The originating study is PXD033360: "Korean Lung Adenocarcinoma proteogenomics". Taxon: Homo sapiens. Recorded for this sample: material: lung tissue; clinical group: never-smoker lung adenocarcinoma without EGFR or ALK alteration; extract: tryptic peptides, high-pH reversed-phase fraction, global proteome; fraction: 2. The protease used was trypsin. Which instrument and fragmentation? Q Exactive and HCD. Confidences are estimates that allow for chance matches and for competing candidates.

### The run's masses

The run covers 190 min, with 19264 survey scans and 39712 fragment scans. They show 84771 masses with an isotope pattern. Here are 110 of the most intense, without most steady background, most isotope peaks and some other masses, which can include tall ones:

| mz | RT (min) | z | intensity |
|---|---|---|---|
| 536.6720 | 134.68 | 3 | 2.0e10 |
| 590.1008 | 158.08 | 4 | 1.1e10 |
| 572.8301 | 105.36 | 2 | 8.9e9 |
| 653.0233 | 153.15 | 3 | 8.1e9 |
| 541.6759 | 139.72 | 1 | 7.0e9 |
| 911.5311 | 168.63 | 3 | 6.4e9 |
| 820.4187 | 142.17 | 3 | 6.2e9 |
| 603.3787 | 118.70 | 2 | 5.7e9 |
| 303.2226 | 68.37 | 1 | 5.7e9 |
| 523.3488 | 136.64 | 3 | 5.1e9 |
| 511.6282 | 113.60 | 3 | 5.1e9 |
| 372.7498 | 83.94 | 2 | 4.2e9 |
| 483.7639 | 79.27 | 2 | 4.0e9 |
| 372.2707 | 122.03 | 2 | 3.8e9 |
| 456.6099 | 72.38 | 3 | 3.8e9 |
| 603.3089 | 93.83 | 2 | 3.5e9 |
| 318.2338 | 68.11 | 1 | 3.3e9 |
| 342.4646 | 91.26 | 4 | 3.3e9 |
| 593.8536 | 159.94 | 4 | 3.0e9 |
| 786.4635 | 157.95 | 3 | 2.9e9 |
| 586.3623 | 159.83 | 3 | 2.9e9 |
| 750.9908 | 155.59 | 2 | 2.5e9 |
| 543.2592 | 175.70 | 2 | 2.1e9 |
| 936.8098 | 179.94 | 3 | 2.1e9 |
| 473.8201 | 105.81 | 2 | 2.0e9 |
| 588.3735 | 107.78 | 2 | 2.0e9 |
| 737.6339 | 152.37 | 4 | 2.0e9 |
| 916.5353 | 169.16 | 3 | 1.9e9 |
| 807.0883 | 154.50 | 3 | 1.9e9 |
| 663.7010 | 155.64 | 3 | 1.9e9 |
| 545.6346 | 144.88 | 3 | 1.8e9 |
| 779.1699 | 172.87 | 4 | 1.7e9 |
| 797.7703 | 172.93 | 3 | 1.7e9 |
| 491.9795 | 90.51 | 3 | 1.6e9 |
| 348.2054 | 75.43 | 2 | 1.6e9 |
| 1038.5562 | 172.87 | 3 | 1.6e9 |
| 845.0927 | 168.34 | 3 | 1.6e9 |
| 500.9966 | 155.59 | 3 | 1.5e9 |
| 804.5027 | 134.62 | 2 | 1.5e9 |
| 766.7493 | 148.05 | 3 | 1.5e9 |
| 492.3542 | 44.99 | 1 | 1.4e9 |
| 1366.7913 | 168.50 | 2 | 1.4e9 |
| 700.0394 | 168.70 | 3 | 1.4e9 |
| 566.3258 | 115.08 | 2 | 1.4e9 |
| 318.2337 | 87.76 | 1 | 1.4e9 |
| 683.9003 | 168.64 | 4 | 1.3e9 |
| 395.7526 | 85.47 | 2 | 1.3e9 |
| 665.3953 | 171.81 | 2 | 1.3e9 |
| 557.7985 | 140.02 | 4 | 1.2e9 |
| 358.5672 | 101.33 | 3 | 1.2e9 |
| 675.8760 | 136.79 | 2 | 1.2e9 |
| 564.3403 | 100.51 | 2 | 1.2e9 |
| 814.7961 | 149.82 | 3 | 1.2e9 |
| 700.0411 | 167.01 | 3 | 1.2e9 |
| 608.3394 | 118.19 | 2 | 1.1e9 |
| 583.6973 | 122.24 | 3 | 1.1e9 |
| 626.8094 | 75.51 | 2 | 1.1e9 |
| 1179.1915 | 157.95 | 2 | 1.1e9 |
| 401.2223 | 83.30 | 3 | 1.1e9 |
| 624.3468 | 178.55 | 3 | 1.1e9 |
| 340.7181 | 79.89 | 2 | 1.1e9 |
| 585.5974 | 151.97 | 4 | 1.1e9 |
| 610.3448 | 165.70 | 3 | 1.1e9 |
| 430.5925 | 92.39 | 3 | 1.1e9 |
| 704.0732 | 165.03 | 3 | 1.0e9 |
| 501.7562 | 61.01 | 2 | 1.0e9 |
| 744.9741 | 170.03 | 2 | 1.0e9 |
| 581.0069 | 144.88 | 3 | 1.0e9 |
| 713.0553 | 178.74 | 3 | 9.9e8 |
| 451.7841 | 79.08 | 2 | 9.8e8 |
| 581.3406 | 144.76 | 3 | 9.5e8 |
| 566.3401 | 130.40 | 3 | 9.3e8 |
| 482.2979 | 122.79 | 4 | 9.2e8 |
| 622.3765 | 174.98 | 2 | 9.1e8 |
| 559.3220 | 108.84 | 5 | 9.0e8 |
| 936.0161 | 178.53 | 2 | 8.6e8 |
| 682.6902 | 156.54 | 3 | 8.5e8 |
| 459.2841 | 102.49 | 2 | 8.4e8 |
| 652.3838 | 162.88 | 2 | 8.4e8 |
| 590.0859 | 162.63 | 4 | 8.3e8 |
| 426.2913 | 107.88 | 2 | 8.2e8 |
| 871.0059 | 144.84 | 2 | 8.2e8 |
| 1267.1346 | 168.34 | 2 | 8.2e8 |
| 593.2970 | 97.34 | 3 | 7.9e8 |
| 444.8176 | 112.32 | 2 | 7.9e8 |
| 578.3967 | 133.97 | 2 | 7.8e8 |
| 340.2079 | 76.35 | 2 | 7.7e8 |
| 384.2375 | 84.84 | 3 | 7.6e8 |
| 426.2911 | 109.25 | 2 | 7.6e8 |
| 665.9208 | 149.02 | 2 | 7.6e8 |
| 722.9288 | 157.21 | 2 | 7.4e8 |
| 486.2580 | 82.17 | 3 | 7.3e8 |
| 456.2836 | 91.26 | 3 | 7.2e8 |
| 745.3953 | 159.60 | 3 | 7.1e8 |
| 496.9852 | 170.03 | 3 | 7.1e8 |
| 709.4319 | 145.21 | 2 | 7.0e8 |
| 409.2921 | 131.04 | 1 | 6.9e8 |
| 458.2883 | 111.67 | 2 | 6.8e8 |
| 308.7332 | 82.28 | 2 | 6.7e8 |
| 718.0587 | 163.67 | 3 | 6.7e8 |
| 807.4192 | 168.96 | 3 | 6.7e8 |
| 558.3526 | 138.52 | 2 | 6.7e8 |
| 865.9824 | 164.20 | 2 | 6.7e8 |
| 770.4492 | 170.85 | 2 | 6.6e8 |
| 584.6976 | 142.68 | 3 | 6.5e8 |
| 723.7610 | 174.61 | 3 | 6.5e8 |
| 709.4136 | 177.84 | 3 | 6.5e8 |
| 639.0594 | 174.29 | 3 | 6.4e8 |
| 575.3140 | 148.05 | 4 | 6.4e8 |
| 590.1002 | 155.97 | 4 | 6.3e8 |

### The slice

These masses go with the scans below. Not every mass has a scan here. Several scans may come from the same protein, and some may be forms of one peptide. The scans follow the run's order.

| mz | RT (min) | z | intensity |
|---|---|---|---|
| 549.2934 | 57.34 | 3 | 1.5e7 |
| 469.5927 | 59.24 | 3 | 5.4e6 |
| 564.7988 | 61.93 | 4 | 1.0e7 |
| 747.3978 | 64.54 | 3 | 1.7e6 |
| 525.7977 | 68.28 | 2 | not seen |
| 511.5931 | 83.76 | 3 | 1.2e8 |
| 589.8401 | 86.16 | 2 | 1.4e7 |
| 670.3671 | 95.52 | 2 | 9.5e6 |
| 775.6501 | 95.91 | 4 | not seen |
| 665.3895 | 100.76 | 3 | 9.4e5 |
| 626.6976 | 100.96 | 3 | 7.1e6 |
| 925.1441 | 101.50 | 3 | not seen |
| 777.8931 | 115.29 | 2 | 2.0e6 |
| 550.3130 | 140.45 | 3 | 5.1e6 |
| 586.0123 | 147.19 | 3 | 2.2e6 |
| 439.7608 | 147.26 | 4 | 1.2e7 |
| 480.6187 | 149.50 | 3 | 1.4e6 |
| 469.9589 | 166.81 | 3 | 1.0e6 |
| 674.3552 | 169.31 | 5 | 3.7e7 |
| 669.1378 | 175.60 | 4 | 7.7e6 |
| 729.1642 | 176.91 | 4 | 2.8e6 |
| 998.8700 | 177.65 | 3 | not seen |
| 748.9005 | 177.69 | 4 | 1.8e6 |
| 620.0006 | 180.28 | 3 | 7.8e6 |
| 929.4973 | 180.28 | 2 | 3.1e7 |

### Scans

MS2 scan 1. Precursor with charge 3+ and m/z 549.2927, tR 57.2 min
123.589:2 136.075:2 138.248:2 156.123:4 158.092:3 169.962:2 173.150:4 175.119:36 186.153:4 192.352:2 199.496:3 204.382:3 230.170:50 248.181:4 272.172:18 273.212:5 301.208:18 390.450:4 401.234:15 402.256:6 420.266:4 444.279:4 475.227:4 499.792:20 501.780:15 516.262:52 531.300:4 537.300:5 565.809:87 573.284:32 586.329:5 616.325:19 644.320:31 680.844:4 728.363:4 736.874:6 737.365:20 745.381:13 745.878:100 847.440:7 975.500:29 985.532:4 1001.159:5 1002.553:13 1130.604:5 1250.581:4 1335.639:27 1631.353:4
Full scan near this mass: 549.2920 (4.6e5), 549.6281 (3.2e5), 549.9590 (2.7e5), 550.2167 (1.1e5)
Possible identities:
* (tmt)-GNDGAP(ox)GK(tmt)NGER (fair, 75%)
From: Collagen alpha-1(III) chain (COL3A1, P02461), if the peptide is right
Identified fragments:
m/z 158.092: y_1-NH3
m/z 175.119: y_1
m/z 230.170: cleaved tag
m/z 401.234: b_2
m/z 475.227: y_4
m/z 501.780: y_7(2+)
m/z 516.262: b_3
m/z 537.300: y_8(2+)
m/z 565.809: y_9(2+)
m/z 573.284: b_4
m/z 586.329: b_8(2+)
m/z 616.325: a_5
m/z 644.320: b_5
m/z 985.532: y_7-NH3
m/z 1002.553: y_7
m/z 1130.604: y_9

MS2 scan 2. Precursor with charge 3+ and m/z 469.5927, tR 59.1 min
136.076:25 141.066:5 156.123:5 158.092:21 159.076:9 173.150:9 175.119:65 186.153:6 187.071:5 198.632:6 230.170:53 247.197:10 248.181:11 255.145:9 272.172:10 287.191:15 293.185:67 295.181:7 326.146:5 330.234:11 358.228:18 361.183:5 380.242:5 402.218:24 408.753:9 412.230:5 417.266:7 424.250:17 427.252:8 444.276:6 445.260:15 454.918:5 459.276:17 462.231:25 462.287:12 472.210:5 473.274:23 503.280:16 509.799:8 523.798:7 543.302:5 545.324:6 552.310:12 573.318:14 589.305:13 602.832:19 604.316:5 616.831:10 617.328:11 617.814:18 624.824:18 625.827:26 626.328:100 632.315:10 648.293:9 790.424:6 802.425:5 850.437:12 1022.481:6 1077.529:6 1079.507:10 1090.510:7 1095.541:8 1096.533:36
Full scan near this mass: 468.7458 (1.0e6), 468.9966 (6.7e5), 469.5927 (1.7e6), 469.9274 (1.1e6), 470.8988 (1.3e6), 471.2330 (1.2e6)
Possible identities:
* (tmt)-GDK(tmt)GETGER (firm, 99%)
From: Collagen alpha-1(III) chain (COL3A1, P02461)
Identified fragments:
m/z 158.092: y_1-NH3
m/z 175.119: y_1
m/z 230.170: cleaved tag
m/z 287.191: b_1
m/z 361.183: y_3
m/z 380.242: b_3(2+)
m/z 402.218: b_2
m/z 408.753: b_4(2+)
m/z 462.231: y_4
m/z 473.274: b_5(2+)
m/z 503.280: y_7(2+)
m/z 523.798: b_6(2+)
m/z 543.302: b_7-H2O(2+)
m/z 552.310: b_7(2+)
m/z 616.831: b_8(2+)
m/z 617.328: b_8(2+) iso1
m/z 648.293: y_6

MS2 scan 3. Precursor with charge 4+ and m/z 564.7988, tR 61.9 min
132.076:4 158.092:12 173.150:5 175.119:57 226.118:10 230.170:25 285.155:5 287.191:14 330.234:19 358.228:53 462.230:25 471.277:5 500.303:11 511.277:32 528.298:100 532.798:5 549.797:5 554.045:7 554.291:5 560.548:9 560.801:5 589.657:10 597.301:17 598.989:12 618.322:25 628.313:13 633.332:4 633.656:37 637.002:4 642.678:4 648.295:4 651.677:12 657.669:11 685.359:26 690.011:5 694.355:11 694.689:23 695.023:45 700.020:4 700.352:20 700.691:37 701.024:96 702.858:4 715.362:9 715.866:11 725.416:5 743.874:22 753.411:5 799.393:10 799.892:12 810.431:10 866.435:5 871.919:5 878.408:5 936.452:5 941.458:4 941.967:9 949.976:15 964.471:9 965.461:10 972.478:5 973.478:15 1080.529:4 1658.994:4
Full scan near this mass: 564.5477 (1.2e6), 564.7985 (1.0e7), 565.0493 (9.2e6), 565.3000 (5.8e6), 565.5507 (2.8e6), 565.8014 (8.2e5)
Possible identities: not identified

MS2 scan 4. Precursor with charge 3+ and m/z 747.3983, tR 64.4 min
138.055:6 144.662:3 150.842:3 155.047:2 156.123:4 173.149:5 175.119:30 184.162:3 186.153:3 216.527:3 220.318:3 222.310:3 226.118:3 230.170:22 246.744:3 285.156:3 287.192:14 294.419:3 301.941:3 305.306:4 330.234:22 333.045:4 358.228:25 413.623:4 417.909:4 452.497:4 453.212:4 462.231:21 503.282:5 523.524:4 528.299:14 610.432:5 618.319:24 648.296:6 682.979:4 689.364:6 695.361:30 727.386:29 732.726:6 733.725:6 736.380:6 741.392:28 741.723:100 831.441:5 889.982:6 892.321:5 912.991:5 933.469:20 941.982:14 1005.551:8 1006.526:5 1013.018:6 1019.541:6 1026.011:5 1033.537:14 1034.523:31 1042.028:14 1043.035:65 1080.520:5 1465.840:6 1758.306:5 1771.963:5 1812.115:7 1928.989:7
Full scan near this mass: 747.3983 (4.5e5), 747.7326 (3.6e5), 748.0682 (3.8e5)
Possible identities:
* (tmt)-GAP(ox)GPQGPRGDK(tmt)GETGER (tentative, 40%)
From: Collagen alpha-1(III) chain (COL3A1, P02461), if the peptide is right
Identified fragments:
m/z 175.119: y_1
m/z 226.118: internal-PQ
m/z 230.170: cleaved tag
m/z 287.192: b_1
m/z 330.234: a_2
m/z 358.228: b_2
m/z 453.212: internal-P(ox)GPQG
m/z 462.231: y_4
m/z 503.282: y_7(2+)
m/z 528.299: b_4
m/z 618.319: b_11(2+)
m/z 648.296: y_6
m/z 736.380: b_6-NH3
m/z 741.392: precursor-H2O(3+)
m/z 741.723: precursor-NH3(3+)
m/z 889.982: b_14(2+)
m/z 933.469: y_16-NH3(2+)
m/z 941.982: y_16(2+)
m/z 1005.551: y_7
m/z 1033.537: b_17(2+)

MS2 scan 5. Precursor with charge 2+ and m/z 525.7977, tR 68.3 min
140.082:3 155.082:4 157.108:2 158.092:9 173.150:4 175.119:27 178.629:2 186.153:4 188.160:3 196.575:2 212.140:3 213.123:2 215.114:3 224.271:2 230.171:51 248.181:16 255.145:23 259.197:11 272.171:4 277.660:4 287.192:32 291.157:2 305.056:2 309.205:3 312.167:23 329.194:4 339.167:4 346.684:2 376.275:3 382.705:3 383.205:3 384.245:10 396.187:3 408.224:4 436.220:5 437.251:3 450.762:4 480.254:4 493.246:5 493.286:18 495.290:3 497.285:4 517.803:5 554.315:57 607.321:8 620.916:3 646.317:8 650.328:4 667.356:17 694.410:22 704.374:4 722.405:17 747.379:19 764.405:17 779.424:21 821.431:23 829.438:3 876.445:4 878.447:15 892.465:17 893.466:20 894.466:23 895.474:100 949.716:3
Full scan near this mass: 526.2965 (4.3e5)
Possible identities:
* (tmt)-GPPGPSGPR (good, 95%)
From: Collagen alpha-1(III) chain (COL3A1, P02461) (or a close relative)
Identified fragments:
m/z 157.108: y_1-H2O
m/z 158.092: y_1-NH3
m/z 175.119: y_1
m/z 230.171: cleaved tag
m/z 255.145: y_2-NH3
m/z 259.197: a_1
m/z 272.171: y_2
m/z 287.192: b_1
m/z 312.167: y_3-NH3
m/z 329.194: y_3
m/z 339.167: internal-PGPS
m/z 382.705: y_8(2+)
m/z 384.245: b_2
m/z 396.187: internal-PGPSG
m/z 436.220: internal-PPGPS
m/z 650.328: y_7-NH3
m/z 667.356: y_7
m/z 694.410: a_6
m/z 722.405: b_6
m/z 747.379: y_8-NH3
m/z 764.405: y_8
m/z 779.424: b_7

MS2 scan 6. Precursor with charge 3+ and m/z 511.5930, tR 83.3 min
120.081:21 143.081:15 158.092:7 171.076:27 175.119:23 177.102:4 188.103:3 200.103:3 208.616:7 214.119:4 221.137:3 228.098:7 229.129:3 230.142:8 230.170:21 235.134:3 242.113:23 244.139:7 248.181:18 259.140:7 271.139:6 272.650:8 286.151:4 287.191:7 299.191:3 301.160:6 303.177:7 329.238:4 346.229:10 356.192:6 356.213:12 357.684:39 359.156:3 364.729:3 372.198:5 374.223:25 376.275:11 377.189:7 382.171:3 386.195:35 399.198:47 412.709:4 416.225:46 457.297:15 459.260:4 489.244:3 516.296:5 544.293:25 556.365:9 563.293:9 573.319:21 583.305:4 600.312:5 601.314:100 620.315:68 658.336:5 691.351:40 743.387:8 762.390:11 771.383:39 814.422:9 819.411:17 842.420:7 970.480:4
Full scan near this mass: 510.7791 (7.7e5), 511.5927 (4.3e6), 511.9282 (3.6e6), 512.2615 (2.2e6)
Possible identities:
* (tmt)-GSP(ox)GGP(ox)GAAGFP(ox)GAR (fair, 75%)
From: Collagen alpha-1(III) chain (COL3A1, P02461), if the peptide is right
Identified fragments:
m/z 120.081: F immonium
m/z 143.081: internal-AA
m/z 158.092: y_1-NH3
m/z 171.076: internal-P(ox)G
m/z 175.119: y_1
m/z 200.103: y_4-NH3(2+)
m/z 208.616: y_4(2+)
m/z 228.098: internal-P(ox)GG
m/z 229.129: y_2-NH3
m/z 230.170: cleaved tag
m/z 242.113: internal-P(ox)GA
m/z 286.151: y_3-NH3
m/z 287.191: b_1
m/z 303.177: y_3
m/z 346.229: a_2
m/z 356.213: b_2-H2O
m/z 374.223: b_2
m/z 399.198: y_4-NH3
m/z 416.225: y_4
m/z 516.296: a_4
m/z 544.293: b_4
m/z 563.293: y_5
m/z 573.319: a_5
m/z 583.305: b_5-H2O
m/z 601.314: b_5
m/z 620.315: y_6
m/z 691.351: y_7
m/z 743.387: a_7
m/z 762.390: y_8
m/z 771.383: b_7
m/z 814.422: a_8
m/z 819.411: y_9
m/z 842.420: b_8
m/z 970.480: b_10

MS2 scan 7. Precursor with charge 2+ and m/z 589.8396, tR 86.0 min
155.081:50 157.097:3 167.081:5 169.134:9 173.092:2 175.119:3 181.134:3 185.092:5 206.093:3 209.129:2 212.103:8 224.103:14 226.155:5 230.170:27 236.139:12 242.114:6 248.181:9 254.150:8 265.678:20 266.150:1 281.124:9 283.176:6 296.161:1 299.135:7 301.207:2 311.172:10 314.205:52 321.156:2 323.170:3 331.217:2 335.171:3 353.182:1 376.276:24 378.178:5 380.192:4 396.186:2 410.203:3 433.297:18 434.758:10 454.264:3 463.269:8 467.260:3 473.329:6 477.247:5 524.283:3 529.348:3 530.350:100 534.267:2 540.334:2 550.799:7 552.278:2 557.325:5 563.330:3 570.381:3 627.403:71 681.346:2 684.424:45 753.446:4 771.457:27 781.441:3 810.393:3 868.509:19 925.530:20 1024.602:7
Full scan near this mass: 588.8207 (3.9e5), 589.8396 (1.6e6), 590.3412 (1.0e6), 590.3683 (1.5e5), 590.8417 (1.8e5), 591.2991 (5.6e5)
Possible identities:
* GPVGPSGPPGK(tmt) (firm, 99%)
From: Collagen alpha-1(III) chain (COL3A1, P02461)
Identified fragments:
m/z 155.081: b_2
m/z 157.097: internal-VG
m/z 167.081: internal-PS-H2O
m/z 185.092: internal-PS
m/z 224.103: internal-GPS-H2O
m/z 226.155: a_3
m/z 230.170: cleaved tag
m/z 236.139: b_3-H2O
m/z 242.114: internal-GPS
m/z 254.150: b_3
m/z 283.176: a_4
m/z 299.135: internal-GPSG
m/z 311.172: b_4
m/z 376.276: y_1
m/z 433.297: y_2
m/z 434.758: y_7(2+)
m/z 454.264: y_8-H2O(2+)
m/z 463.269: y_8(2+)
m/z 477.247: b_6-H2O
m/z 524.283: a_7
m/z 530.350: y_3
m/z 534.267: b_7-H2O
m/z 552.278: b_7
m/z 627.403: y_4
m/z 684.424: y_5
m/z 753.446: y_6-H2O
m/z 771.457: y_6
m/z 868.509: y_7
m/z 925.530: y_8
m/z 1024.602: y_9

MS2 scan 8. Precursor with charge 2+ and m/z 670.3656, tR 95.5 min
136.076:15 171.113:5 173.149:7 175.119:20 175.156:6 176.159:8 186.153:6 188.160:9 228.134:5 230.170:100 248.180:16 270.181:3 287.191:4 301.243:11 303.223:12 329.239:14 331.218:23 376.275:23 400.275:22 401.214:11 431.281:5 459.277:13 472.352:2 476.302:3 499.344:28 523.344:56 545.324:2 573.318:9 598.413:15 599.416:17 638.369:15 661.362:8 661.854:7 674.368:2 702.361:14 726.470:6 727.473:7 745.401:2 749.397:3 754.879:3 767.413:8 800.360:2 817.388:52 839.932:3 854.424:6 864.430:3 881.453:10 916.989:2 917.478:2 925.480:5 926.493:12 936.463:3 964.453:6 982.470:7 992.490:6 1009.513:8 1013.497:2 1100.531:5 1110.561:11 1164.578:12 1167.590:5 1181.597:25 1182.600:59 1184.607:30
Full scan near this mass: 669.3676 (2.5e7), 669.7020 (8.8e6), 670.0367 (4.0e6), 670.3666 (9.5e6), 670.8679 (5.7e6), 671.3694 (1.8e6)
Possible identities:
* (tmt)-TQNEDFK(tmt) (firm, 99%)
From: Laminin subunit alpha-3 (LAMA3, Q16787)
Identified fragments:
m/z 230.170: cleaved tag
m/z 303.223: a_1
m/z 331.218: b_1
m/z 376.275: y_1
m/z 431.281: a_2
m/z 459.277: b_2
m/z 523.344: y_2
m/z 545.324: a_3
m/z 573.318: b_3
m/z 638.369: y_3
m/z 661.362: precursor-H2O(2+)
m/z 661.854: precursor-NH3(2+)
m/z 674.368: a_4
m/z 702.361: b_4
m/z 749.397: y_4-H2O
m/z 767.413: y_4
m/z 800.360: b_5-NH3
m/z 817.388: b_5
m/z 864.430: y_5-NH3
m/z 881.453: y_5
m/z 936.463: a_6
m/z 964.453: b_6
m/z 992.490: y_6-NH3
m/z 1009.513: y_6

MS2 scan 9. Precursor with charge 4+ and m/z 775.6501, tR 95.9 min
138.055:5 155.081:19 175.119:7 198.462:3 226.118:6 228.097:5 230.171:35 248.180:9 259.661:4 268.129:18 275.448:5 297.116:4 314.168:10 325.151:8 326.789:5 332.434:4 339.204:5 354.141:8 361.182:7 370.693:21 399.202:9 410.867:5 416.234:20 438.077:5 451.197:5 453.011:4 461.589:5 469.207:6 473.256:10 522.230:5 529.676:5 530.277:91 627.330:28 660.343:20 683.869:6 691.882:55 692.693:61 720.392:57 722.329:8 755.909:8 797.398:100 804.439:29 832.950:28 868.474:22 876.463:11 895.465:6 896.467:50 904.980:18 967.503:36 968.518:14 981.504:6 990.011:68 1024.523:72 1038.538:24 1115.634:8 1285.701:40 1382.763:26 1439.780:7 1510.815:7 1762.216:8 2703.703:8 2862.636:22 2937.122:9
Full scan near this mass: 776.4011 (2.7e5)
Possible identities:
* (tmt)-GEGGPP(ox)GVAGPP(ox)GGSGPAGPP(ox)GP(ox)QGVK(tmt)GER (fair, 75%)
From: Collagen alpha-1(III) chain (COL3A1, P02461), if the peptide is right
Identified fragments:
m/z 155.081: internal-GP
m/z 175.119: y_1
m/z 226.118: internal-AGP
m/z 228.097: internal-P(ox)GG
m/z 230.171: cleaved tag
m/z 268.129: internal-GPP(ox)
m/z 325.151: internal-GGPP(ox)
m/z 361.182: y_3
m/z 416.234: b_2
m/z 461.589: y_11(3+)
m/z 469.207: internal-P(ox)GP(ox)QG
m/z 473.256: b_3
m/z 530.277: b_4
m/z 627.330: b_5
m/z 660.343: y_19(3+)
m/z 691.882: y_11(2+)
m/z 692.693: y_20(3+)
m/z 720.392: y_12(2+)
m/z 755.909: y_13(2+)
m/z 797.398: b_7
m/z 804.439: y_14(2+)
m/z 832.950: y_15(2+)
m/z 868.474: a_8
m/z 876.463: y_16(2+)
m/z 895.465: y_28(3+)
m/z 896.467: b_8
m/z 904.980: y_17(2+)
m/z 967.503: b_9
m/z 981.504: y_19-NH3(2+)
m/z 990.011: y_19(2+)
m/z 1024.523: b_10
m/z 1038.538: y_20(2+)
m/z 1115.634: y_8
m/z 1285.701: y_10
m/z 1382.763: y_11
m/z 1439.780: y_12
m/z 1510.815: y_13

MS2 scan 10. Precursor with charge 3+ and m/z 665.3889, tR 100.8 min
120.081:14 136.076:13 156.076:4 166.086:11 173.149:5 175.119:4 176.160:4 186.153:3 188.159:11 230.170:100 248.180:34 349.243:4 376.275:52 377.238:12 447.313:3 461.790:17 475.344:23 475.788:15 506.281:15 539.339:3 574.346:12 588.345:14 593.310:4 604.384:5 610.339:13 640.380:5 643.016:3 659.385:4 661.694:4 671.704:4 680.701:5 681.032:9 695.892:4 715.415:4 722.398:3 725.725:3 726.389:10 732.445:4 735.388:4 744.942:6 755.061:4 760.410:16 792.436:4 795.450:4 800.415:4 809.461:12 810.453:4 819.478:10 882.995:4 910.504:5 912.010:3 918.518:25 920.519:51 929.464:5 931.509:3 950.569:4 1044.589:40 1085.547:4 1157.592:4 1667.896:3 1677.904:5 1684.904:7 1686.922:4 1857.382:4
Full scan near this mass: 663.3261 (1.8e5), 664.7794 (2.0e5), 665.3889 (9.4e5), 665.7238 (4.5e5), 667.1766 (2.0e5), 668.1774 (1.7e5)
Possible identities:
* (tmt)-FESK(tmt)PQSQEVK(tmt) (firm, 99%)
From: Myosin light chain kinase, smooth muscle (MYLK, Q15746)
Identified fragments:
m/z 120.081: F immonium
m/z 230.170: cleaved tag
m/z 349.243: a_1
m/z 376.275: y_1
m/z 377.238: b_1
m/z 475.344: y_2
m/z 475.788: b_4(2+)
m/z 506.281: b_2
m/z 588.345: b_6(2+)
m/z 593.310: b_3
m/z 604.384: y_3
m/z 659.385: precursor-H2O(3+)
m/z 695.892: b_8(2+)
m/z 715.415: y_4-NH3
m/z 732.445: y_4
m/z 744.942: y_9(2+)
m/z 760.410: b_9(2+)
m/z 809.461: y_10(2+)
m/z 819.478: y_5
m/z 950.569: b_4
m/z 1044.589: y_7

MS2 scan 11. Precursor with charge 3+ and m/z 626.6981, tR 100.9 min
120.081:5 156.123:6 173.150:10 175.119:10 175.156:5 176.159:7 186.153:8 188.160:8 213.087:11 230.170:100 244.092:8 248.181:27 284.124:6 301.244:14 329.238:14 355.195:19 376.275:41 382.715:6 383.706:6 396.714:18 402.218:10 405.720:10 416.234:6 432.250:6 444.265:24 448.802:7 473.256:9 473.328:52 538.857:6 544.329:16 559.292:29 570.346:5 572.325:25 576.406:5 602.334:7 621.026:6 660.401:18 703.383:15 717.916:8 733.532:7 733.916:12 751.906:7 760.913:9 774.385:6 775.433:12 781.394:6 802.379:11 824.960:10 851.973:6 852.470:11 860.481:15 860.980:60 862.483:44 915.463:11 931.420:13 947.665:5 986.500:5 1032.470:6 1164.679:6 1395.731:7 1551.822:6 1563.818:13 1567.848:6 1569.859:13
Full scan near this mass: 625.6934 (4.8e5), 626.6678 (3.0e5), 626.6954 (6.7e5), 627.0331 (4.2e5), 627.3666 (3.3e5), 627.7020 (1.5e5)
Possible identities:
* (tmt)-VDDNEETIK(tmt)K(tmt) (firm, 99%)
From: Adenylate kinase isoenzyme 1 (AK1, P00568)
Identified fragments:
m/z 230.170: cleaved tag
m/z 301.244: a_1
m/z 329.238: b_1
m/z 376.275: y_1
m/z 444.265: b_2
m/z 538.857: y_5(2+)
m/z 559.292: b_3
m/z 621.026: precursor-NH3(3+)
m/z 660.401: y_7(2+)
m/z 717.916: y_8(2+)
m/z 733.532: y_2
m/z 751.906: b_9(2+)
m/z 774.385: a_5
m/z 775.433: y_9(2+)
m/z 802.379: b_5
m/z 931.420: b_6
m/z 947.665: y_4
m/z 1032.470: b_7

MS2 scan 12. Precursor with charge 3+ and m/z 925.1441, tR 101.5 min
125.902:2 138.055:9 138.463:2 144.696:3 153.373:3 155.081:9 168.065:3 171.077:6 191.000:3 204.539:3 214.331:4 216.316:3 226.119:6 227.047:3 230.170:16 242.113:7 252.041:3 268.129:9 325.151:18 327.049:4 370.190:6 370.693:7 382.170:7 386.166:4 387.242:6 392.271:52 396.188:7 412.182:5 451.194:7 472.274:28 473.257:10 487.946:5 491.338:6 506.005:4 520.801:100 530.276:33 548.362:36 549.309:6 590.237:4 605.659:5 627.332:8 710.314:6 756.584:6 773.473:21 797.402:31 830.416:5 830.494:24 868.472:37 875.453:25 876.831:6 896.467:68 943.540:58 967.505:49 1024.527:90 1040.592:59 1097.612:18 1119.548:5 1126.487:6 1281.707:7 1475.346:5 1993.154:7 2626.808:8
Possible identities: no confident match

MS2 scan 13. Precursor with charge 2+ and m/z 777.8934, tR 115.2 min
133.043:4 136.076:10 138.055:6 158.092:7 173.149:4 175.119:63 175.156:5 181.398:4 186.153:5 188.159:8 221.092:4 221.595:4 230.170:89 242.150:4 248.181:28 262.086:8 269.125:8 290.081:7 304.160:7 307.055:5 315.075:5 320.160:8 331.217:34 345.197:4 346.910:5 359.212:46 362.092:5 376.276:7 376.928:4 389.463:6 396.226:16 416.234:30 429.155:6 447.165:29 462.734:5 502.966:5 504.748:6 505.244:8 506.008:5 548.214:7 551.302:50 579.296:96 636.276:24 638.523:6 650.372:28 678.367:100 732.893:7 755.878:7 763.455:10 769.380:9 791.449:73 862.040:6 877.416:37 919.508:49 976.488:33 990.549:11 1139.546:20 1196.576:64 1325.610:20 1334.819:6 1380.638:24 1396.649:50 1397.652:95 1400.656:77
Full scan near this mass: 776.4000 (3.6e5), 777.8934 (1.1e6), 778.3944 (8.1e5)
Possible identities:
* (tmt)-EGYVLQATC(cam)ER (firm, 99%)
From: Myosin phosphatase Rho-interacting protein (MPRIP, Q6WCQ1)
Identified fragments:
m/z 133.043: C(cam) immonium
m/z 136.076: Y immonium
m/z 158.092: y_1-NH3
m/z 175.119: y_1
m/z 221.092: internal-GY
m/z 230.170: cleaved tag
m/z 242.150: internal-LQ
m/z 262.086: internal-TC(cam)
m/z 290.081: internal-C(cam)E
m/z 304.160: y_2
m/z 320.160: internal-GYV
m/z 331.217: a_1
m/z 359.212: b_1
m/z 416.234: b_2
m/z 447.165: y_3-NH3
m/z 548.214: y_4-NH3
m/z 551.302: a_3
m/z 579.296: b_3
m/z 636.276: y_5
m/z 650.372: a_4
m/z 678.367: b_4
m/z 763.455: a_5
m/z 769.380: precursor-NH3(2+)
m/z 791.449: b_5
m/z 877.416: y_7
m/z 919.508: b_6
m/z 976.488: y_8
m/z 990.549: b_7
m/z 1139.546: y_9
m/z 1196.576: y_10

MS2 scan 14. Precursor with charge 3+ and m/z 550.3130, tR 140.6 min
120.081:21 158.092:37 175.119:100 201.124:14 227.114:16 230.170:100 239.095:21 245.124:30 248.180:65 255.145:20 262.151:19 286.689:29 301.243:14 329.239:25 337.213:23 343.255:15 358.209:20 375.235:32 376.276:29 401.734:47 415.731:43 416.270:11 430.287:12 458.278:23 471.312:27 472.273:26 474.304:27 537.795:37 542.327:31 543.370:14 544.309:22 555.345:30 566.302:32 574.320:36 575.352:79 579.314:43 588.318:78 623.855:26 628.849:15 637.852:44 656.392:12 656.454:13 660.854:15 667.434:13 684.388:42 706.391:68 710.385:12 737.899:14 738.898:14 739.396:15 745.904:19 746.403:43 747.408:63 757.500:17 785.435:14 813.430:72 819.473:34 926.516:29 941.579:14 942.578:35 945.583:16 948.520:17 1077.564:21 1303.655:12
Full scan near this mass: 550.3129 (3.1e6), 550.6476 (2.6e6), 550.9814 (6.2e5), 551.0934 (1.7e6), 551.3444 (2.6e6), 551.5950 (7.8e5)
Possible identities:
* (tmt)-VSREELMTVLSR (firm, 99%)
From: Laminin subunit alpha-3 (LAMA3, Q16787)
Identified fragments:
m/z 158.092: y_1-NH3
m/z 175.119: y_1
m/z 201.124: internal-TV
m/z 230.170: cleaved tag
m/z 245.124: y_2-NH3
m/z 262.151: y_2
m/z 286.689: b_3(2+)
m/z 301.243: a_1
m/z 329.239: b_1
m/z 358.209: y_3-NH3
m/z 375.235: y_3
m/z 415.731: b_5(2+)
m/z 416.270: b_2
m/z 472.273: b_6(2+)
m/z 474.304: y_4
m/z 537.795: b_7(2+)
m/z 544.309: precursor-H2O(3+)
m/z 555.345: b_3-NH3
m/z 575.352: y_5
m/z 579.314: b_8-H2O(2+)
m/z 588.318: b_8(2+)
m/z 628.849: b_9-H2O(2+)
m/z 637.852: b_9(2+)
m/z 660.854: y_11(2+)
m/z 684.388: b_4-NH3
m/z 706.391: y_6
m/z 813.430: b_5-NH3
m/z 819.473: y_7
m/z 926.516: b_6-NH3
m/z 948.520: y_8
m/z 1077.564: y_9
m/z 1303.655: y_11-NH3

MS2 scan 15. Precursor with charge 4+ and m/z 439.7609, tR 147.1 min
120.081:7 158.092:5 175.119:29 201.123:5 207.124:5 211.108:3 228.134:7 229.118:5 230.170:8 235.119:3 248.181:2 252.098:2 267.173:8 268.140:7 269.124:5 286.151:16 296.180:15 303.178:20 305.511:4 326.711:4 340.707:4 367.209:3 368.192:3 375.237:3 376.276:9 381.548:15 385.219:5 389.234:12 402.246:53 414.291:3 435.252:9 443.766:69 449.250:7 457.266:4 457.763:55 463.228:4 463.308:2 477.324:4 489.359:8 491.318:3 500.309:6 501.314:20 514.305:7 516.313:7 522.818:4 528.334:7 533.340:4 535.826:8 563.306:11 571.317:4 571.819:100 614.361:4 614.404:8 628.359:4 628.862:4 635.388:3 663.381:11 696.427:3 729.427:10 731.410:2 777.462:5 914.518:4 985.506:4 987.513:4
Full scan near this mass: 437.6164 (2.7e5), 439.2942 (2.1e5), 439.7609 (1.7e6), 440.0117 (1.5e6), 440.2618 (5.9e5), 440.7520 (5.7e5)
Possible identities:
* (tmt)-FRFPHIDLVVQR (firm, 99%)
From: Protein Niban 1 (NIBAN1, Q9BZQ8)
Identified fragments:
m/z 120.081: F immonium
m/z 158.092: y_1-NH3
m/z 175.119: y_1
m/z 201.123: internal-ID-CO
m/z 207.124: internal-PH-CO
m/z 228.134: internal-VQ
m/z 229.118: internal-ID
m/z 230.170: cleaved tag
m/z 235.119: internal-PH
m/z 267.173: b_2(2+)
m/z 286.151: y_2-NH3
m/z 303.178: y_2
m/z 305.511: b_5(3+)
m/z 340.707: b_3(2+)
m/z 381.548: b_7(3+)
m/z 385.219: y_3-NH3
m/z 389.234: b_4(2+)
m/z 402.246: y_3
m/z 449.250: b_5-NH3(2+)
m/z 457.763: b_5(2+)
m/z 463.228: internal-PHID
m/z 501.314: y_4
m/z 514.305: b_6(2+)
m/z 516.313: b_2-NH3
m/z 533.340: b_2
m/z 563.306: b_7-NH3(2+)
m/z 571.819: b_7(2+)
m/z 614.404: y_5
m/z 628.359: b_8(2+)
m/z 628.862: b_8(2+) iso1
m/z 663.381: b_3-NH3
m/z 729.427: y_6
m/z 777.462: b_4
m/z 914.518: b_5

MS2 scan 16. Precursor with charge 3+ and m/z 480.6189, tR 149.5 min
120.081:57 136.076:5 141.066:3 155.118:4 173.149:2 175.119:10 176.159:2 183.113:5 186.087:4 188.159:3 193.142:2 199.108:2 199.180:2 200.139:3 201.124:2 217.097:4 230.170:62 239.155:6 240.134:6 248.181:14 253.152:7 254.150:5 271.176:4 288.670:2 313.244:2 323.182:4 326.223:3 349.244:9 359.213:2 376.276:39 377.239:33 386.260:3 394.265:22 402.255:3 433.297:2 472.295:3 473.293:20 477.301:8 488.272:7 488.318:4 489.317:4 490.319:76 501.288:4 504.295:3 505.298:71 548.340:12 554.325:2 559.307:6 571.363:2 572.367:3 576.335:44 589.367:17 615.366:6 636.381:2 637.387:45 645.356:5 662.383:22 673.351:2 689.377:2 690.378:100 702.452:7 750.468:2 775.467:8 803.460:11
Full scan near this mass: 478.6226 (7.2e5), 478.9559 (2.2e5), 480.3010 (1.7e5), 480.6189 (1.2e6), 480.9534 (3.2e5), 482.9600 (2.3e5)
Possible identities:
* (tmt)-FQANIFNK(tmt) (firm, 99%)
From: Myosin phosphatase Rho-interacting protein (MPRIP, Q6WCQ1)
Identified fragments:
m/z 120.081: F immonium
m/z 186.087: internal-AN
m/z 230.170: cleaved tag
m/z 349.244: a_1
m/z 376.276: y_1
m/z 377.239: b_1
m/z 473.293: y_2-NH3
m/z 477.301: a_2
m/z 488.272: b_2-NH3
m/z 490.319: y_2
m/z 505.298: b_2
m/z 548.340: a_3
m/z 559.307: b_3-NH3
m/z 576.335: b_3
m/z 637.387: y_3
m/z 662.383: a_4
m/z 673.351: b_4-NH3
m/z 690.378: b_4
m/z 750.468: y_4
m/z 775.467: a_5
m/z 803.460: b_5

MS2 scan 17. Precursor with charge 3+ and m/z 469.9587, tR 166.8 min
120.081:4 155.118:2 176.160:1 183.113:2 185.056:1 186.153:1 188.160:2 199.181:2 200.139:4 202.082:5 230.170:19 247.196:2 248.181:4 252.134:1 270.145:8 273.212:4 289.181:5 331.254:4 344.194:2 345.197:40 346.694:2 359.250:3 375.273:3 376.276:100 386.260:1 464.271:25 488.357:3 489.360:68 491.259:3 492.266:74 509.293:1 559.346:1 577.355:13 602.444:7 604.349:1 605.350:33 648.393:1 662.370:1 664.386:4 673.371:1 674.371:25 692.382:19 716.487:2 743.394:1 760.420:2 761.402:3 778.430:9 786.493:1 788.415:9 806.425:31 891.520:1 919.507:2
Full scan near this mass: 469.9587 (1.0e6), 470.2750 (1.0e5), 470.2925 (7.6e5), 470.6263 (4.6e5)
Possible identities:
* (tmt)-DFISNLLK(tmt) (firm, 99%)
From: Myosin light chain kinase, smooth muscle (MYLK, Q15746)
Identified fragments:
m/z 120.081: F immonium
m/z 202.082: internal-SN
m/z 230.170: cleaved tag
m/z 345.197: b_1
m/z 359.250: y_1-NH3
m/z 376.276: y_1
m/z 464.271: a_2
m/z 489.360: y_2
m/z 492.266: b_2
m/z 577.355: a_3
m/z 602.444: y_3
m/z 605.350: b_3
m/z 664.386: a_4
m/z 674.371: b_4-H2O
m/z 692.382: b_4
m/z 716.487: y_4
m/z 778.430: a_5
m/z 786.493: y_5-NH3
m/z 788.415: b_5-H2O
m/z 806.425: b_5
m/z 891.520: a_6
m/z 919.507: b_6

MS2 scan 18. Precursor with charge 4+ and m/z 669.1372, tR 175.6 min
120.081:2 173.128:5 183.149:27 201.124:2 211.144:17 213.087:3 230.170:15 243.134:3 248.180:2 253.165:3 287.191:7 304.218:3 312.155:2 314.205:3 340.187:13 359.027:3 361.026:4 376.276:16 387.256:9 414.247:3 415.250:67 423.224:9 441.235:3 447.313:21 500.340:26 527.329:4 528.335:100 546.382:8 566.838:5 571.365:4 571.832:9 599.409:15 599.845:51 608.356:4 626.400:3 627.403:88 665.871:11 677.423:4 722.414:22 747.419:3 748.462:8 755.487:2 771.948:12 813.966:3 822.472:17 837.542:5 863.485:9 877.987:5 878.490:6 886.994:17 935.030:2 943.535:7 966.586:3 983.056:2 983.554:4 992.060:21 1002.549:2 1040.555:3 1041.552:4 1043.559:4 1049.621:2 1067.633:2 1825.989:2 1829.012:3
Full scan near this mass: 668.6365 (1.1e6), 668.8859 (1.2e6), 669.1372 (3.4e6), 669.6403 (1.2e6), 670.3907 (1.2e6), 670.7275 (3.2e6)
Possible identities:
* (tmt)-GQLVPLETVLDM(ox)LRDAMVAK(tmt) (good, 90%)
From: Adenylate kinase isoenzyme 1 (AK1, P00568)
Identified fragments:
m/z 173.128: internal-TV-CO
m/z 183.149: internal-PL-CO
m/z 201.124: internal-TV
m/z 211.144: internal-PL
m/z 230.170: cleaved tag
m/z 243.134: internal-LE
m/z 287.191: b_1
m/z 314.205: internal-TVL
m/z 340.187: internal-PLE
m/z 376.276: y_1
m/z 387.256: a_2
m/z 415.250: b_2
m/z 441.235: internal-PLET
m/z 447.313: y_2
m/z 500.340: a_3
m/z 528.335: b_3
m/z 546.382: y_3
m/z 566.838: y_8(2+)
m/z 599.409: a_4
m/z 627.403: b_4
m/z 677.423: y_4
m/z 748.462: y_5
m/z 837.542: b_6
m/z 863.485: y_6
m/z 966.586: b_7
m/z 1049.621: b_8-H2O
m/z 1067.633: b_8

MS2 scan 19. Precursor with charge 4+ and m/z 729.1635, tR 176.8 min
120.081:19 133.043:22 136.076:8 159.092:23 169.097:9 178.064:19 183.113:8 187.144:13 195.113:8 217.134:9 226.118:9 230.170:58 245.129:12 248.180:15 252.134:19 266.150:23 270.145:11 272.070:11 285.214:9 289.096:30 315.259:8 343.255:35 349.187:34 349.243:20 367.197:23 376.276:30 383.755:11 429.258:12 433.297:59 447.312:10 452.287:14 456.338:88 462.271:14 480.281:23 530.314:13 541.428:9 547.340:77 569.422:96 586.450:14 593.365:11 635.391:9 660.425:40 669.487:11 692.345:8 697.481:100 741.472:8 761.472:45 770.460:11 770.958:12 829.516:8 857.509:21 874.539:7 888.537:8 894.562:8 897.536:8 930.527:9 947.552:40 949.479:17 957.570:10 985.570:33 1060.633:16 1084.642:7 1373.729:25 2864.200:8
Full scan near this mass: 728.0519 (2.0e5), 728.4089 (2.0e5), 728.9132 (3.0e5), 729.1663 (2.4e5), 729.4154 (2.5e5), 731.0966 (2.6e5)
Possible identities:
* (tmt)-LLLQC(cam)QVSSDPPATIIWTLNGK(tmt) selected as M+1 (firm, 99%)
From: Myosin light chain kinase, smooth muscle (MYLK, Q15746)
Identified fragments:
m/z 133.043: C(cam) immonium
m/z 159.092: W immonium
m/z 169.097: internal-PA
m/z 195.113: internal-PP
m/z 230.170: cleaved tag
m/z 252.134: internal-PAT-H2O
m/z 266.150: internal-PPA
m/z 270.145: internal-PAT
m/z 289.096: internal-QC(cam)
m/z 315.259: a_1
m/z 343.255: b_1
m/z 367.197: internal-PPAT
m/z 376.276: y_1
m/z 433.297: y_2
m/z 456.338: b_2
m/z 480.281: internal-PPATI
m/z 530.314: y_3-NH3
m/z 541.428: a_3
m/z 547.340: y_3
m/z 569.422: b_3
m/z 593.365: internal-PPATII
m/z 660.425: y_4
m/z 669.487: a_4
m/z 697.481: b_4
m/z 761.472: y_5
m/z 770.460: y_12(2+)
m/z 770.958: y_12(2+) iso1
m/z 829.516: a_5
m/z 857.509: b_5
m/z 930.527: y_6-NH3
m/z 947.552: y_6
m/z 957.570: a_6
m/z 985.570: b_6
m/z 1060.633: y_7
m/z 1084.642: b_7
m/z 1373.729: b_10

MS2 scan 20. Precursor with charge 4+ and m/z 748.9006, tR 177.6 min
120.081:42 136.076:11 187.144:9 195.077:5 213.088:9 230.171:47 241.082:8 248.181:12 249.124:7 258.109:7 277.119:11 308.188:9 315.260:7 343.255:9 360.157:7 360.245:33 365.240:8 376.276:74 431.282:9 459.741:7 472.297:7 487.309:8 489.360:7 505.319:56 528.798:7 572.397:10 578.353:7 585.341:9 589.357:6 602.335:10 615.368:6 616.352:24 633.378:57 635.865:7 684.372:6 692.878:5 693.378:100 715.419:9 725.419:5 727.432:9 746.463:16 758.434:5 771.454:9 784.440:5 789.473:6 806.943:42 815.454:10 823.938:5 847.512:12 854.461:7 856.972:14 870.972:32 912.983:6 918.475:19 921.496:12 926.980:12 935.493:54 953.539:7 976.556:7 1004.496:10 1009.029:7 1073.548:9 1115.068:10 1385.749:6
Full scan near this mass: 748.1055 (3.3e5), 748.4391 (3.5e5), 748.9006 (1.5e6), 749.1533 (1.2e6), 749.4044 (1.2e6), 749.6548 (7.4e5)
Possible identities:
* (tmt)-IEGLERELTDLNQEFETLQEK(tmt) (firm, 99%)
From: Laminin subunit alpha-3 (LAMA3, Q16787)
Identified fragments:
m/z 120.081: F immonium
m/z 230.171: cleaved tag
m/z 249.124: internal-EF-CO
m/z 258.109: internal-QE
m/z 277.119: internal-EF
m/z 308.188: y_3-H2O(2+)
m/z 315.260: a_1
m/z 343.255: b_1
m/z 376.276: y_1
m/z 472.297: b_2
m/z 487.309: y_2-H2O
m/z 505.319: y_2
m/z 528.798: b_7(2+)
m/z 585.341: b_8(2+)
m/z 615.368: y_3-H2O
m/z 616.352: y_3-NH3
m/z 633.378: y_3
m/z 635.865: b_9(2+)
m/z 684.372: b_10-H2O(2+)
m/z 693.378: b_10(2+)
m/z 746.463: y_4
m/z 771.454: b_5
m/z 806.943: b_12(2+)
m/z 847.512: y_5
m/z 870.972: b_13(2+)
m/z 926.980: b_14-NH3(2+)
m/z 935.493: b_14(2+)
m/z 976.556: y_6
m/z 1009.029: b_15(2+)
m/z 1073.548: b_16(2+)
m/z 1115.068: b_17-H2O(2+)
m/z 1385.749: b_10

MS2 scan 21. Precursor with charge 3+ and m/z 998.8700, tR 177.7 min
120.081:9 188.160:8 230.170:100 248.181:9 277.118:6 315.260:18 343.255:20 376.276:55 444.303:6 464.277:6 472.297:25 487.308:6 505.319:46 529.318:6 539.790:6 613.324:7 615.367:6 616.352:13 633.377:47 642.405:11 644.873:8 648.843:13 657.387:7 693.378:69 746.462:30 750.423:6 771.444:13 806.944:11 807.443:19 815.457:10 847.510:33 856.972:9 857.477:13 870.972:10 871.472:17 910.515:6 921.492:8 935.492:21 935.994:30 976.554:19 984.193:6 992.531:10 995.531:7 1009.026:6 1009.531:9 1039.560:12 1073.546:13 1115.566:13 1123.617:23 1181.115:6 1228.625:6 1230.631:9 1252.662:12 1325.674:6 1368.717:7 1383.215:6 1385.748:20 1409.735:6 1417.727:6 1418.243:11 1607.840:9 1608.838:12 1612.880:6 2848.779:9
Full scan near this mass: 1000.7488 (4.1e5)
Possible identities:
* (tmt)-IEGLERELTDLNQEFETLQEK(tmt) selected as M+2 (firm, 99%)
From: Laminin subunit alpha-3 (LAMA3, Q16787)
Identified fragments:
m/z 120.081: F immonium
m/z 230.170: cleaved tag
m/z 277.118: internal-EF
m/z 315.260: a_1
m/z 343.255: b_1
m/z 376.276: y_1
m/z 444.303: a_2
m/z 464.277: b_6(2+)
m/z 472.297: b_2
m/z 487.308: y_2-H2O
m/z 505.319: y_2
m/z 529.318: b_3
m/z 615.367: y_3-H2O
m/z 616.352: y_3-NH3
m/z 633.377: y_3
m/z 642.405: b_4
m/z 693.378: b_10(2+)
m/z 746.462: y_4
m/z 771.444: b_5
m/z 806.944: b_12(2+)
m/z 807.443: b_12(2+) iso1
m/z 847.510: y_5
m/z 870.972: b_13(2+)
m/z 871.472: b_13(2+) iso1
m/z 910.515: b_6-NH3
m/z 935.492: b_14(2+)
m/z 935.994: b_14(2+) iso1
m/z 976.554: y_6
m/z 992.531: precursor-NH3(3+)
m/z 1009.026: b_15(2+)
m/z 1009.531: b_15(2+) iso1
m/z 1039.560: b_7-NH3
m/z 1073.546: b_16(2+)
m/z 1115.566: b_17-NH3(2+)
m/z 1123.617: y_7
m/z 1252.662: y_8
m/z 1325.674: y_20(2+)
m/z 1368.717: b_10-NH3
m/z 1385.748: b_10
m/z 1607.840: y_11
m/z 1608.838: y_11 iso1
m/z 1612.880: b_12

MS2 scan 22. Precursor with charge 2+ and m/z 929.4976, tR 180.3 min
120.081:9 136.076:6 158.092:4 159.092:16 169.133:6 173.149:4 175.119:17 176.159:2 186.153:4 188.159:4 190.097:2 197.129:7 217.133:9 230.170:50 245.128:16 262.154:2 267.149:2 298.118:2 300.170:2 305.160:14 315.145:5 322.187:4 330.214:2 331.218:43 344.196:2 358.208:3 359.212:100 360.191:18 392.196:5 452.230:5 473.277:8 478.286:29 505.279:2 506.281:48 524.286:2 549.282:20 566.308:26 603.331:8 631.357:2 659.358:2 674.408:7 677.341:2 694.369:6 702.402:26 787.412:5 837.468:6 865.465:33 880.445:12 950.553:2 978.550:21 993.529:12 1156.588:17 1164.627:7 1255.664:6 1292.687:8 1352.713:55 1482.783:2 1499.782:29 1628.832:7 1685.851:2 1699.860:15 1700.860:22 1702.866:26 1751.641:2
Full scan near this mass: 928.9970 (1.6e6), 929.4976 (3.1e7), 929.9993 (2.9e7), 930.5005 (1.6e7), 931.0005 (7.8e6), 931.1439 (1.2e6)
Possible identities:
* (tmt)-EFPVYLWQPFFR (firm, 99%)
From: Protein Niban 1 (NIBAN1, Q9BZQ8)
Identified fragments:
m/z 120.081: F immonium
m/z 136.076: Y immonium
m/z 158.092: y_1-NH3
m/z 159.092: W immonium
m/z 169.133: internal-PV-CO
m/z 175.119: y_1
m/z 197.129: internal-PV
m/z 217.133: internal-FP-CO
m/z 230.170: cleaved tag
m/z 245.128: internal-FP
m/z 300.170: internal-LW
m/z 305.160: y_2-NH3
m/z 315.145: internal-WQ
m/z 322.187: y_2
m/z 331.218: a_1
m/z 344.196: internal-FPV
m/z 359.212: b_1
m/z 360.191: internal-PVY
m/z 392.196: internal-PFF
m/z 452.230: y_3-NH3
m/z 473.277: internal-PVYL
m/z 478.286: a_2
m/z 506.281: b_2
m/z 549.282: y_4-NH3
m/z 566.308: y_4
m/z 603.331: b_3
m/z 659.358: internal-PVYLW
m/z 674.408: a_4
m/z 677.341: y_5-NH3
m/z 694.369: y_5
m/z 702.402: b_4
m/z 787.412: internal-PVYLWQ
m/z 837.468: a_5
m/z 865.465: b_5
m/z 880.445: y_6
m/z 950.553: a_6
m/z 978.550: b_6
m/z 993.529: y_7
m/z 1156.588: y_8
m/z 1164.627: b_7
m/z 1255.664: y_9
m/z 1292.687: b_8
m/z 1352.713: y_10
m/z 1499.782: y_11

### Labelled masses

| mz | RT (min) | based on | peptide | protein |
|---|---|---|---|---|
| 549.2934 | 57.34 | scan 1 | (tmt)-GNDGAP(ox)GK(tmt)NGER (uncertain) | COL3A1, if the peptide is right |
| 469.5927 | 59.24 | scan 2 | (tmt)-GDK(tmt)GETGER | COL3A1 |
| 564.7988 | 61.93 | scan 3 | unknown | - |
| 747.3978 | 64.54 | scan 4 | (tmt)-GAP(ox)GPQGPRGDK(tmt)GETGER (only a guess) | COL3A1, if the peptide is right |
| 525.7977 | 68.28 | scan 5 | (tmt)-GPPGPSGPR | COL3A1 (or a close relative) |
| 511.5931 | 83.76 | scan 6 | (tmt)-GSP(ox)GGP(ox)GAAGFP(ox)GAR (uncertain) | COL3A1, if the peptide is right |
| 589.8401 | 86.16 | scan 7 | GPVGPSGPPGK(tmt) | COL3A1 |
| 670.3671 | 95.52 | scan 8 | (tmt)-TQNEDFK(tmt) | LAMA3 |
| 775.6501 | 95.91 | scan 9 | (tmt)-GEGGPP(ox)GVAGPP(ox)GGSGPAGPP(ox)GP(ox)QGVK(tmt)GER (uncertain) | COL3A1, if the peptide is right |
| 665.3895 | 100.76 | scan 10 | (tmt)-FESK(tmt)PQSQEVK(tmt) | MYLK |
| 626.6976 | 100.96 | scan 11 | (tmt)-VDDNEETIK(tmt)K(tmt) | AK1 |
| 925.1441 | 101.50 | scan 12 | unknown | - |
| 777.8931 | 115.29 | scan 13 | (tmt)-EGYVLQATC(cam)ER | MPRIP |
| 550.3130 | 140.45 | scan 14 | (tmt)-VSREELMTVLSR | LAMA3 |
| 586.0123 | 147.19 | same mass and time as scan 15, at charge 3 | (tmt)-FRFPHIDLVVQR | NIBAN1 |
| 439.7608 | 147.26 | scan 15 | (tmt)-FRFPHIDLVVQR | NIBAN1 |
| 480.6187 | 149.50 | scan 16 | (tmt)-FQANIFNK(tmt) | MPRIP |
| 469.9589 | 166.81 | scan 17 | (tmt)-DFISNLLK(tmt) | MYLK |
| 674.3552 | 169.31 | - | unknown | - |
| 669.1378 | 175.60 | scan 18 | (tmt)-GQLVPLETVLDM(ox)LRDAMVAK(tmt) | AK1 |
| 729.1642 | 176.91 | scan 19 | (tmt)-LLLQC(cam)QVSSDPPATIIWTLNGK(tmt) selected as M+1 | MYLK |
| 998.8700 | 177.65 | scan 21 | (tmt)-IEGLERELTDLNQEFETLQEK(tmt) selected as M+2 | LAMA3 |
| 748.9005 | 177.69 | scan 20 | (tmt)-IEGLERELTDLNQEFETLQEK(tmt) | LAMA3 |
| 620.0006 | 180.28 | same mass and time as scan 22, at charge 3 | (tmt)-EFPVYLWQPFFR | NIBAN1 |
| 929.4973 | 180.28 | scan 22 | (tmt)-EFPVYLWQPFFR | NIBAN1 |

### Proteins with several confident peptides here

- Scans 2, 5 and 7: 3 peptides of Collagen alpha-1(III) chain (COL3A1, P02461). These scans cover residues 564-572, 1092-1100 and 1140-1150 of its 1466 residues. 1 of the peptides could also come from a close relative. Scans 1, 4, 6 and 9 may belong here too.
- Scans 8, 14, 20 and 21: 3 peptides of Laminin subunit alpha-3 (LAMA3, Q16787). These scans cover residues 1601-1612, 1888-1908 and 2323-2329 of its 3333 residues.
- Scans 10, 17 and 19: 3 peptides of Myosin light chain kinase, smooth muscle (MYLK, Q15746). These scans cover residues 416-426, 1115-1136 and 1694-1701 of its 1914 residues.
- Scans 11 and 18: 2 peptides of Adenylate kinase isoenzyme 1 (AK1, P00568). These scans cover residues 64-83 and 139-148 of its 194 residues.
- Scans 13 and 16: 2 peptides of Myosin phosphatase Rho-interacting protein (MPRIP, Q6WCQ1). These scans cover residues 12-19 and 716-726 of its 1025 residues.
- Scans 15 and 22: 2 peptides of Protein Niban 1 (NIBAN1, Q9BZQ8). These scans cover residues 161-172 and 427-438 of its 928 residues.